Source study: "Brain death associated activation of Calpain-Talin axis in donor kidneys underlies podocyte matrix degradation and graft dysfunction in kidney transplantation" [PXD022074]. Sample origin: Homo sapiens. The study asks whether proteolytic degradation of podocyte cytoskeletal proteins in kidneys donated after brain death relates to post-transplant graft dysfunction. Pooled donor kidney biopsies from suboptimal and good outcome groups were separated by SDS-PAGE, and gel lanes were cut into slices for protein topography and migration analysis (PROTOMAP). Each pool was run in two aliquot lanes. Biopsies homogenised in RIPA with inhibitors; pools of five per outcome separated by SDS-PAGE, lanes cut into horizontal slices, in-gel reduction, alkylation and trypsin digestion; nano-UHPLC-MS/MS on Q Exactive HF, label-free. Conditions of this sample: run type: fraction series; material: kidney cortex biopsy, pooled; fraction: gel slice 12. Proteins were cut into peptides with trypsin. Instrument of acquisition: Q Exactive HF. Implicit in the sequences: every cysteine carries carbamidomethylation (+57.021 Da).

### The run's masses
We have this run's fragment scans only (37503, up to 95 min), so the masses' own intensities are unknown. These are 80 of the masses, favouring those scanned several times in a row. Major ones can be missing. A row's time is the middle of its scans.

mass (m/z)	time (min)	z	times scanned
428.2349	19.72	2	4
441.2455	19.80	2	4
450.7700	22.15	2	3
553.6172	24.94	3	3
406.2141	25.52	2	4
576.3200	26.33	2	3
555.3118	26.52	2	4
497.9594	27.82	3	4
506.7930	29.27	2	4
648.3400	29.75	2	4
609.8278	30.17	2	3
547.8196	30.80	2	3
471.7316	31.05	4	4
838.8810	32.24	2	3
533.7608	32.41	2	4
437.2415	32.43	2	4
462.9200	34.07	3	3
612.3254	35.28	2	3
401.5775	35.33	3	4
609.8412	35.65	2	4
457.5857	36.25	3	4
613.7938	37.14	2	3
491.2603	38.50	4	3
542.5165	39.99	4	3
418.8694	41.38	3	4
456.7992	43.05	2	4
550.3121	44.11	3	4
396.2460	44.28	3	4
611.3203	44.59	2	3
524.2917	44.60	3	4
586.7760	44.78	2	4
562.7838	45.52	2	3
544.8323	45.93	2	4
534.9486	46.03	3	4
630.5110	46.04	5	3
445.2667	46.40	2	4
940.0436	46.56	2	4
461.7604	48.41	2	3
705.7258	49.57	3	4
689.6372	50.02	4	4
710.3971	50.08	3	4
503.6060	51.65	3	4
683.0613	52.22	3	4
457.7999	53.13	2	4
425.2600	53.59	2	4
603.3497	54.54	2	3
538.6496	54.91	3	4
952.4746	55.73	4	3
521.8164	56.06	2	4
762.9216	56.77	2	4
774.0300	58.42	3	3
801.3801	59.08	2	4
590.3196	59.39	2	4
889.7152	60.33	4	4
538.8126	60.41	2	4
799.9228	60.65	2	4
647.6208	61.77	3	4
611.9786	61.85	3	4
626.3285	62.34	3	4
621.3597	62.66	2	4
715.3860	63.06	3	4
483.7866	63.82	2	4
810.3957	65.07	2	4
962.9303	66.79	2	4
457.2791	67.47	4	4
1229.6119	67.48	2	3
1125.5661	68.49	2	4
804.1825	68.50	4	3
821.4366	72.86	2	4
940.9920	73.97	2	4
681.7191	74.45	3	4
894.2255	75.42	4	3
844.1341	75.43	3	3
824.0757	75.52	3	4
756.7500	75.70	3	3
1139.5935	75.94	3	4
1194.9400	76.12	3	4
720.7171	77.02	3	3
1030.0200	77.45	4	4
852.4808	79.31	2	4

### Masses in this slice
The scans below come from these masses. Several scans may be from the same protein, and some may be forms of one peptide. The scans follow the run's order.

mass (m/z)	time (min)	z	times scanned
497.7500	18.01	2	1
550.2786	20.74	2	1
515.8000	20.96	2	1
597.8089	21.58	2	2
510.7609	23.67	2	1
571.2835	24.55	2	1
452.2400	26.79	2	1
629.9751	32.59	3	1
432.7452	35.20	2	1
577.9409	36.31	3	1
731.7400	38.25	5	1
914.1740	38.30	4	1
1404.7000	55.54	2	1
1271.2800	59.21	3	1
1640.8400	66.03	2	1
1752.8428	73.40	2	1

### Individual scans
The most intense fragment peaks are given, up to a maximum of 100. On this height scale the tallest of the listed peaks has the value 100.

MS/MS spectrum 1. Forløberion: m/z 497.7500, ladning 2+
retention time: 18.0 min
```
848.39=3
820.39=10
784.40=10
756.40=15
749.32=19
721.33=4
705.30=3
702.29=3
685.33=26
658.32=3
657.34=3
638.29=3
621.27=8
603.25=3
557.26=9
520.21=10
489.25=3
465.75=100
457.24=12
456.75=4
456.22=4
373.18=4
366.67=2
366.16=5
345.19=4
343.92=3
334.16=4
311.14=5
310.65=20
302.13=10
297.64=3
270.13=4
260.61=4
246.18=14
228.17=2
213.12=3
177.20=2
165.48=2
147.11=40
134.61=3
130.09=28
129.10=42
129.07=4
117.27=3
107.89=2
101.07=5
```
Identified fragments: 147.11 [y1] | 246.18 [y2] | 373.18 [b3] | 520.21 [b4] | 260.61 [b4++] | 621.27 [b5] | 311.14 [b5++] | 749.32 [b6] | 848.39 [b7] | 129.10 [y1-H2O] | 130.09 [y1-NH3] | 228.17 [y2-H2O] | 820.39 [y7-H2O] | 456.22 [b4-CH4SO] | 557.26 [b5-CH4SO] | 603.25 [b5-H2O] | 302.13 [b5-H2O++] | 685.33 [b6-CH4SO] | 366.16 [b6-H2O++] | 784.40 [b7-CH4SO] | 345.19 [a3] | 721.33 [a6] | 465.75 [prec-CH4SO++] | 101.07 [Imm-Q]
Peptide candidates:
- RSEM(ox)TQVK (confidence 0.90)

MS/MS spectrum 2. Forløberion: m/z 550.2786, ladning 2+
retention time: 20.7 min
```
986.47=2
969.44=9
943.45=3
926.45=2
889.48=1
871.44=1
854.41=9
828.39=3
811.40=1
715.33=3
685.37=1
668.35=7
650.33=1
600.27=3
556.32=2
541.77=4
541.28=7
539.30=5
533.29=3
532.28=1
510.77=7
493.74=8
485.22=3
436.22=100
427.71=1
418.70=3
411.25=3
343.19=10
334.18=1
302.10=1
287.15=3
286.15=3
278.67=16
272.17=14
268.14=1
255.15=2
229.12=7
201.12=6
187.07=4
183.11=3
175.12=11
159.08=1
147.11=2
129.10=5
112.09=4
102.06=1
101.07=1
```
Identified fragments: 175.12 [y1] | 272.17 [y2] | 278.67 [y4++] | 685.37 [y5] | 343.19 [y5++] | 871.44 [y7] | 436.22 [y7++] | 986.47 [y8] | 493.74 [y8++] | 229.12 [b2] | 828.39 [b7] | 255.15 [y2-NH3] | 411.25 [y3-NH3] | 539.30 [y4-NH3] | 668.35 [y5-NH3] | 334.18 [y5-H2O++] | 854.41 [y7-NH3] | 427.71 [y7-NH3++] | 969.44 [y8-NH3] | 485.22 [y8-NH3++] | 201.12 [a2] | 541.28 [prec-H2O++] | 541.77 [prec-NH3++] | 159.08 [GE-CO internal] | 187.07 [GE internal] | 302.10 [DGE internal] | 101.07 [Imm-Q] | 102.06 [Imm-E] | 112.09 [Imm-R-NH3]
Peptide candidates:
- LDGEEQRPR (confidence 0.99)

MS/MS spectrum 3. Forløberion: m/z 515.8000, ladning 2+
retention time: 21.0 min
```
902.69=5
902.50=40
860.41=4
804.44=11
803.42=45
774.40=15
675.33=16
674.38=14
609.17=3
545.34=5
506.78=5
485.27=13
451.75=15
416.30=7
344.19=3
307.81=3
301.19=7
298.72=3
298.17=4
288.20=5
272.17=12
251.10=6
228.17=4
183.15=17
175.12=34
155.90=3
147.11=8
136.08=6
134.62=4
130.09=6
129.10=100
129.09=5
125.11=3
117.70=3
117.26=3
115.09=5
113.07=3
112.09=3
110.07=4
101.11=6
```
Identified fragments: 147.11 [y1] | 416.30 [y3] | 545.34 [y4] | 674.38 [y5] | 803.42 [y6] | 902.50 [y7] | 451.75 [y7++] | 228.17 [b2] | 129.10 [y1-H2O] | 130.09 [y1-NH3] | 101.11 [a1] | 112.09 [Imm-R-NH3]
Peptide candidates:
- KVEEELRK (confidence 0.99)

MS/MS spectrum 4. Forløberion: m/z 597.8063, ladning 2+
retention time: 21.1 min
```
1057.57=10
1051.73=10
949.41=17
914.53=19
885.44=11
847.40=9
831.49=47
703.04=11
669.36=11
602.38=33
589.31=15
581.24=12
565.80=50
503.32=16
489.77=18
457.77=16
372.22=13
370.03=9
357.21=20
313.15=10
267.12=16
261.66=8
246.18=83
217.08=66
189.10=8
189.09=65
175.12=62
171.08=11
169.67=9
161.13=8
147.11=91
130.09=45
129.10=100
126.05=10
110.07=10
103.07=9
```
Identified fragments: 147.11 [y1] | 246.18 [y2] | 503.32 [y4] | 602.38 [y5] | 831.49 [y7] | 489.77 [y8++] | 217.08 [b2] | 949.41 [b8] | 129.10 [y1-H2O] | 130.09 [y1-NH3] | 357.21 [y3-H2O] | 914.53 [y8-CH4SO] | 457.77 [y8-CH4SO++] | 189.09 [a2] | 565.80 [prec-CH4SO++]
Peptide candidates:
- SEM(ox)TQVKEVK (confidence 0.99)

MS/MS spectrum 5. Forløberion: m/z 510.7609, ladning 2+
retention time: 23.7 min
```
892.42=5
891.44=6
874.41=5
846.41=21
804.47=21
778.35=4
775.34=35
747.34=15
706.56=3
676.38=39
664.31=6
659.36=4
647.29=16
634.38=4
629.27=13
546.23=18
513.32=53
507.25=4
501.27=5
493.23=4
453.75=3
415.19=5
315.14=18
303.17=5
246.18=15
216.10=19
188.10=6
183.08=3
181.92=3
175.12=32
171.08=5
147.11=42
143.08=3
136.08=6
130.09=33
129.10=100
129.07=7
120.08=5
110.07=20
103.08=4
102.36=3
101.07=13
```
Relative to scan 1, this peptide measures about 26.02 Da heavier. The peaks in common include scan 1's y1 and y2. Shifted by that mass: that scan's b4 to 546.23, b5 to 647.29, b6 to 775.34, b7 to 874.41.
Identified fragments: 147.11 [y1] | 246.18 [y2] | 415.19 [b3] | 546.23 [b4] | 647.29 [b5] | 775.34 [b6] | 874.41 [b7] | 129.10 [y1-H2O] | 130.09 [y1-NH3] | 629.27 [b5-H2O] | 315.14 [b5-H2O++] | 747.34 [a6] | 101.07 [Imm-Q]
Peptide candidates:
- (ac)-RSEMTQVK (confidence 0.75)
- something else (confidence 0.25)

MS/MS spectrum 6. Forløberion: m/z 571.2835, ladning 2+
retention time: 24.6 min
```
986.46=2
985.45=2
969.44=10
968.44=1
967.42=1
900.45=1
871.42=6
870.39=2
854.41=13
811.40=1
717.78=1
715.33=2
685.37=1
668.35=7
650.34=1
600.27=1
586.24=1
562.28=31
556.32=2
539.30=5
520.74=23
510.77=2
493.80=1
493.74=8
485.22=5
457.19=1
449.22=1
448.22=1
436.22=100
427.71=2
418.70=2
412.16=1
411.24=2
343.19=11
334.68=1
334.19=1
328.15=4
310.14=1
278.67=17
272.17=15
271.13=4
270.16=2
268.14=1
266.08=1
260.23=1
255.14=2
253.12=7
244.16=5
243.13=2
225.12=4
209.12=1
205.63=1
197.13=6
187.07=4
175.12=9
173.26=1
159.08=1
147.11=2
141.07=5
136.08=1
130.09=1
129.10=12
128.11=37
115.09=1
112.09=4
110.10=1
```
Against scan 2, this peptide measures about 42.01 Da heavier. Recurring here: scan 2's y2, y4++, y5, y5++, y7, y7++, y8 and y8++. Shifted by that mass: scan 2's b2 to 271.13, b7 to 870.39.
Identified fragments: 175.12 [y1] | 272.17 [y2] | 556.32 [y4] | 278.67 [y4++] | 685.37 [y5] | 343.19 [y5++] | 871.42 [y7] | 436.22 [y7++] | 986.46 [y8] | 493.74 [y8++] | 271.13 [b2] | 328.15 [b3] | 457.19 [b4] | 586.24 [b5] | 870.39 [b7] | 255.14 [y2-NH3] | 411.24 [y3-NH3] | 539.30 [y4-NH3] | 270.16 [y4-NH3++] | 668.35 [y5-NH3] | 334.19 [y5-H2O++] | 334.68 [y5-NH3++] | 854.41 [y7-NH3] | 427.71 [y7-NH3++] | 968.44 [y8-H2O] | 969.44 [y8-NH3] | 485.22 [y8-NH3++] | 253.12 [b2-H2O] | 310.14 [b3-H2O] | 128.11 [a1] | 243.13 [a2] | 562.28 [prec-H2O++] | 159.08 [GE-CO internal] | 187.07 [GE internal] | 112.09 [Imm-R-NH3]
Peptide candidates:
- (ac)-LDGEEQRPR (confidence 0.90)

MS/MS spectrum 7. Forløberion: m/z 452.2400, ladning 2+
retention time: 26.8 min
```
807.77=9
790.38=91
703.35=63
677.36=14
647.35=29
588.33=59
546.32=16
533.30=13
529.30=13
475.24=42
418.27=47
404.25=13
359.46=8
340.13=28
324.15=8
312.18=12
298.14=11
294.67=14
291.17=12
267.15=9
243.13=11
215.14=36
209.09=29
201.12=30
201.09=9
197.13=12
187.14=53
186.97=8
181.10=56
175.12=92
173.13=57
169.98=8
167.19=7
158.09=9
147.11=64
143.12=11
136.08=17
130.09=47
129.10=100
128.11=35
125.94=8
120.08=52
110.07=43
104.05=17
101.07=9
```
Identified fragments: 175.12 [y1] | 312.18 [y2] | 475.24 [y3] | 588.33 [y4] | 294.67 [y4++] | 703.35 [y5] | 790.38 [y6] | 201.12 [b2] | 158.09 [y1-NH3] | 298.14 [b3-H2O] | 173.13 [a2] | 110.07 [Imm-H] | 136.08 [Imm-Y]
Peptide candidates:
- LSDLYHR (confidence 0.99)

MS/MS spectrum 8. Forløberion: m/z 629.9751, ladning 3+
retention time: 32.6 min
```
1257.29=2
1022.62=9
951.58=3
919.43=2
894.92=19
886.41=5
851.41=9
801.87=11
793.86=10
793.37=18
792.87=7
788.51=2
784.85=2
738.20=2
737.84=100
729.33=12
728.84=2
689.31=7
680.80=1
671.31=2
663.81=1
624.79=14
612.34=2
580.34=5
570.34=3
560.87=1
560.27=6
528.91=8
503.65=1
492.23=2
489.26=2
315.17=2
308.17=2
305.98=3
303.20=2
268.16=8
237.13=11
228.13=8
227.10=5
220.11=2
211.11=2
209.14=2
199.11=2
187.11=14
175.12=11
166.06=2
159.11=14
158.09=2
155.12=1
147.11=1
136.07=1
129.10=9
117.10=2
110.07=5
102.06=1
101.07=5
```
Identified fragments: 175.12 [y1] | 560.27 [y8++] | 624.79 [y9++] | 689.31 [y10++] | 737.84 [y11++] | 801.87 [y12++] | 851.41 [y13++] | 894.92 [y14++] | 187.11 [b2] | 158.09 [y1-NH3] | 680.80 [y10-NH3++] | 728.84 [y11-H2O++] | 729.33 [y11-NH3++] | 792.87 [y12-H2O++] | 793.37 [y12-NH3++] | 886.41 [y14-NH3++] | 268.16 [b3-H2O] | 159.11 [a2] | 199.11 [PE-CO internal] | 227.10 [PE internal] | 228.13 [VQ internal] | 315.17 [SVQ internal] | 101.07 [Imm-Q] | 102.06 [Imm-E] | 110.07 [Imm-H] | 136.07 [Imm-Y]
Peptide candidates:
- VSVQPEESYSHWQRR (confidence 0.99)

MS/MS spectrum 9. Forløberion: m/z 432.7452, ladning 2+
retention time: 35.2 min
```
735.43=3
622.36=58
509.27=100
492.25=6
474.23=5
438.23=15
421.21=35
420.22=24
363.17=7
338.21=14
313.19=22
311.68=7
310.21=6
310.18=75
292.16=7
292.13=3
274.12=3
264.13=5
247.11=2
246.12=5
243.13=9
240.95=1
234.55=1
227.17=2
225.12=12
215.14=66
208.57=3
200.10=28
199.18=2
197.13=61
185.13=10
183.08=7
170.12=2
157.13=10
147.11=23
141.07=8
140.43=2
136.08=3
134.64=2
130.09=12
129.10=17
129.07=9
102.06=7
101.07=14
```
Identified fragments: 147.11 [y1] | 310.18 [y2] | 438.23 [y3] | 509.27 [y4] | 622.36 [y5] | 311.68 [y5++] | 243.13 [b2] | 129.10 [y1-H2O] | 130.09 [y1-NH3] | 292.16 [y2-H2O] | 420.22 [y3-H2O] | 421.21 [y3-NH3] | 492.25 [y4-NH3] | 225.12 [b2-H2O] | 338.21 [b3-H2O] | 102.06 [a1] | 215.14 [a2] | 157.13 [LA-CO internal] | 185.13 [LA internal] | 199.18 [LL-CO internal] | 200.10 [AQ internal] | 227.17 [LL internal] | 264.13 [QY-CO internal] | 292.13 [QY internal] | 313.19 [LAQ internal] | 363.17 [AQY internal] | 101.07 [Imm-Q] | 136.08 [Imm-Y]
Peptide candidates:
- ELLAQYK (confidence 0.99)

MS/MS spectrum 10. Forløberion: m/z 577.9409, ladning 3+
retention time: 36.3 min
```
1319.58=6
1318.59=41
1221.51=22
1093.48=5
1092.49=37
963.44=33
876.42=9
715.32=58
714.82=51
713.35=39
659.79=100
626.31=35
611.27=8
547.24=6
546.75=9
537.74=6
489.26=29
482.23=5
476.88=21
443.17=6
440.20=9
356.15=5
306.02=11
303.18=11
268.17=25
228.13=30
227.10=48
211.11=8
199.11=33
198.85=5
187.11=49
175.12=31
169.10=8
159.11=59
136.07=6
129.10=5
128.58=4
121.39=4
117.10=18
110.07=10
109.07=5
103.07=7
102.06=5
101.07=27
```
Relative to scan 8, the neutral mass is about 156.10 Da lighter. Recurring here: scan 8's b2 and y1. Shifted by that mass, divided by the ion's charge: scan 8's y8++ to 482.23 (y7++ here), y9++ to 546.75 (y8++ here), y10++ to 611.27 (y9++ here), y11++ to 659.79 (y10++ here).
Identified fragments: 175.12 [y1] | 303.18 [y2] | 489.26 [y3] | 626.31 [y4] | 713.35 [y5] | 876.42 [y6] | 963.44 [y7] | 482.23 [y7++] | 1092.49 [y8] | 546.75 [y8++] | 1221.51 [y9] | 611.27 [y9++] | 1318.59 [y10] | 659.79 [y10++] | 187.11 [b2] | 715.32 [b12++] | 537.74 [y8-H2O++] | 714.82 [y11-H2O++] | 169.10 [b2-H2O] | 268.17 [b3-H2O] | 159.11 [a2] | 199.11 [PE-CO internal] | 227.10 [PE internal] | 228.13 [VQ internal] | 356.15 [PEE internal] | 443.17 [PEES internal] | 101.07 [Imm-Q] | 102.06 [Imm-E] | 110.07 [Imm-H] | 136.07 [Imm-Y]
Peptide candidates:
- VSVQPEESYSHWQR (confidence 0.99)

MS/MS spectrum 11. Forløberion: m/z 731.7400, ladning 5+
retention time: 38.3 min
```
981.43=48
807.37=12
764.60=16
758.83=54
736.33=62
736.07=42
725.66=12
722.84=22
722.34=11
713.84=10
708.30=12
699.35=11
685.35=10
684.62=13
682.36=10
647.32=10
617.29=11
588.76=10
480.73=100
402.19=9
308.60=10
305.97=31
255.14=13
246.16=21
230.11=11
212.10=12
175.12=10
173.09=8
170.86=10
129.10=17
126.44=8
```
Identified fragments: 175.12 [y1] | 246.16 [y2] | 480.73 [y9++] | 588.76 [y11++] | 758.83 [y14++] | 684.62 [y19+++] | 708.30 [y20+++] | 230.11 [b3] | 212.10 [b3-H2O]
Peptide candidates:
- AGTAEAVIPENHEVLAGPDEHPQDTDARDADGEAR picked at isotope +1 (confidence 0.50)
- AGTAEAVIPEN(deam)HEVLAGPDEHPQDTDARDADGEAR (confidence 0.10)
- something else (confidence 0.40)
Deamidation and a 13C precursor both add about 1 Da.

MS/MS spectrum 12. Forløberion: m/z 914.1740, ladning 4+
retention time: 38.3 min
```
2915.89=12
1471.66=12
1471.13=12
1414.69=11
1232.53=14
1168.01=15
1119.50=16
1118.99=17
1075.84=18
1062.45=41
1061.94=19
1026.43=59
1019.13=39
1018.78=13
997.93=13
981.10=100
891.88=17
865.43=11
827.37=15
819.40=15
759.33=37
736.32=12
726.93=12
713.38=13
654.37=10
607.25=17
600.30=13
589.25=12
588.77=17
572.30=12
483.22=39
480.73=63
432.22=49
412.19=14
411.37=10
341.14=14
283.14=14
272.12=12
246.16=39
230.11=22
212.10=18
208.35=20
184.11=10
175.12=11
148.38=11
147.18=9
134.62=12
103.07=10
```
Identified fragments: 175.12 [y1] | 246.16 [y2] | 432.22 [y4] | 480.73 [y9++] | 588.77 [y11++] | 827.37 [y15++] | 891.88 [y16++] | 997.93 [y18++] | 1026.43 [y19++] | 1061.94 [y20++] | 1168.01 [y22++] | 1232.53 [y23++] | 1471.13 [y27++] | 981.10 [y27+++] | 1018.78 [y28+++] | 230.11 [b3] | 600.30 [b7] | 713.38 [b8] | 212.10 [b3-H2O] | 283.14 [b4-H2O] | 412.19 [b5-H2O] | 483.22 [b6-H2O] | 572.30 [a7] | 272.12 [AEA internal] | 341.14 [PEN internal] | 607.25 [PENHE internal] | 1062.45 [y20++ iso1]
Peptide candidates:
- AGTAEAVIPENHEVLAGPDEHPQDTDARDADGEAR (confidence 0.90)

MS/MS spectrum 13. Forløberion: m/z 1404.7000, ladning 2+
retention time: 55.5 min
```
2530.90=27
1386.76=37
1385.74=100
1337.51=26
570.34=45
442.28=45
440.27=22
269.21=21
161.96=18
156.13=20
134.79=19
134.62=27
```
Identified fragments: 442.28 [y4] | 570.34 [y6] | 1385.74 [y14]
Peptide candidates:
- ALGEAASFSNASSASAPAYSVQAVGAPGLR picked at isotope +1 (confidence 0.40)
- ALGEAASFSN(deam)ASSASAPAYSVQAVGAPGLR (confidence 0.15)
- something else (confidence 0.45)
Deamidation and a 13C precursor both add about 1 Da.

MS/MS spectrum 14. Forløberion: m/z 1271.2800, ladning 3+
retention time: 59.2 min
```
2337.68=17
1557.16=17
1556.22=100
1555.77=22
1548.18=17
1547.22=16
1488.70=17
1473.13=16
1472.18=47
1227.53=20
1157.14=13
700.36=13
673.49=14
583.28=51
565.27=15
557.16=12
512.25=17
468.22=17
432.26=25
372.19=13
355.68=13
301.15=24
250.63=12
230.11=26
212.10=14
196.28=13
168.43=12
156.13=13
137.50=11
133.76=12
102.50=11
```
Identified fragments: 1547.22 [y28++] | 230.11 [b3] | 301.15 [b4] | 372.19 [b5] | 212.10 [b3-H2O]
Peptide candidates:
- ASAAASGTTSSSNTVVAGQENFPDAEENKILKESDER picked at isotope +1 (confidence 0.55)
- something else (confidence 0.45)

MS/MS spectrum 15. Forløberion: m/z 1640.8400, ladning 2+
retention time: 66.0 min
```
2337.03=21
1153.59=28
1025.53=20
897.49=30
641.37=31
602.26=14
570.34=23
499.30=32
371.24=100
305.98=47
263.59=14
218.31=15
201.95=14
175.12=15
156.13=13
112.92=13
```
Identified fragments: 175.12 [y1] | 371.24 [y3] | 499.30 [y4] | 570.34 [y5] | 641.37 [y6] | 897.49 [y8]
Peptide candidates:
- GPLGLTDLELAQQLQQEEYQQQQAAQPVR picked at isotope +1 (confidence 0.80)
- something else (confidence 0.20)

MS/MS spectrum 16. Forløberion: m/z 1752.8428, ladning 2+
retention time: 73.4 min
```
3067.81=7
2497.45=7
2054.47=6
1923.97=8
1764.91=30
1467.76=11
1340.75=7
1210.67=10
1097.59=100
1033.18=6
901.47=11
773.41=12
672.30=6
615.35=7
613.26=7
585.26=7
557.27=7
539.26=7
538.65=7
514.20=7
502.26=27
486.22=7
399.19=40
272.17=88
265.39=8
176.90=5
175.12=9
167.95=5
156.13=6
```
Identified fragments: 175.12 [y1] | 272.17 [y2] | 502.26 [y4] | 615.35 [y5] | 773.41 [y7] | 901.47 [y8] | 1097.59 [y10] | 1210.67 [y11] | 1467.76 [y13] | 557.27 [b6-H2O] | 672.30 [b7-H2O] | 399.19 [PSVD internal]
Peptide candidates:
- GFSPSVDWETVDFDSAPSIQELPVQSAITEPR (confidence 0.90)

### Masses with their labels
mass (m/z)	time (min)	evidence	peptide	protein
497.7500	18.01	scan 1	RSEM(ox)TQVK	SUOX
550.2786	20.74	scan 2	LDGEEQRPR	SUOX
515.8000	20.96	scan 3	KVEEELRK	GTF3C5
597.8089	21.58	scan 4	SEM(ox)TQVKEVK	SUOX
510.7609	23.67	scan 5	(ac)-RSEMTQVK (uncertain)	SUOX, if the peptide is right
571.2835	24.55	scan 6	(ac)-LDGEEQRPR	SUOX
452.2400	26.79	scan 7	LSDLYHR	MON1B
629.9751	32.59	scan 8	VSVQPEESYSHWQRR	SUOX
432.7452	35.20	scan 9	ELLAQYK	SUOX
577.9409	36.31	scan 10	VSVQPEESYSHWQR	SUOX
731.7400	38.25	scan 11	AGTAEAVIPENHEVLAGPDEHPQDTDARDADGEAR picked at isotope +1 (only a guess)	MINDY1, if the peptide is right
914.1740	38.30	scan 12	AGTAEAVIPENHEVLAGPDEHPQDTDARDADGEAR	MINDY1
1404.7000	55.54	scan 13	ALGEAASFSNASSASAPAYSVQAVGAPGLR picked at isotope +1 (only a guess)	MON1B, if the peptide is right
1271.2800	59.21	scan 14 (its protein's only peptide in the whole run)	ASAAASGTTSSSNTVVAGQENFPDAEENKILKESDER picked at isotope +1 (uncertain)	FRY, if the peptide is right (rests on one peptide)
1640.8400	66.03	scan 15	GPLGLTDLELAQQLQQEEYQQQQAAQPVR picked at isotope +1 (uncertain)	MINDY1, if the peptide is right
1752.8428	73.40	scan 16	GFSPSVDWETVDFDSAPSIQELPVQSAITEPR	SUOX

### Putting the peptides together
- Scans 1, 2, 4, 6, 8, 9, 10 and 16: 7 peptides of Sulfite oxidase, mitochondrial (SUOX, P51687). These scans cover residues 150-156, 269-279, 384-398, 402-433 and 475-483 of its 545 residues. Scan 5 may belong here too.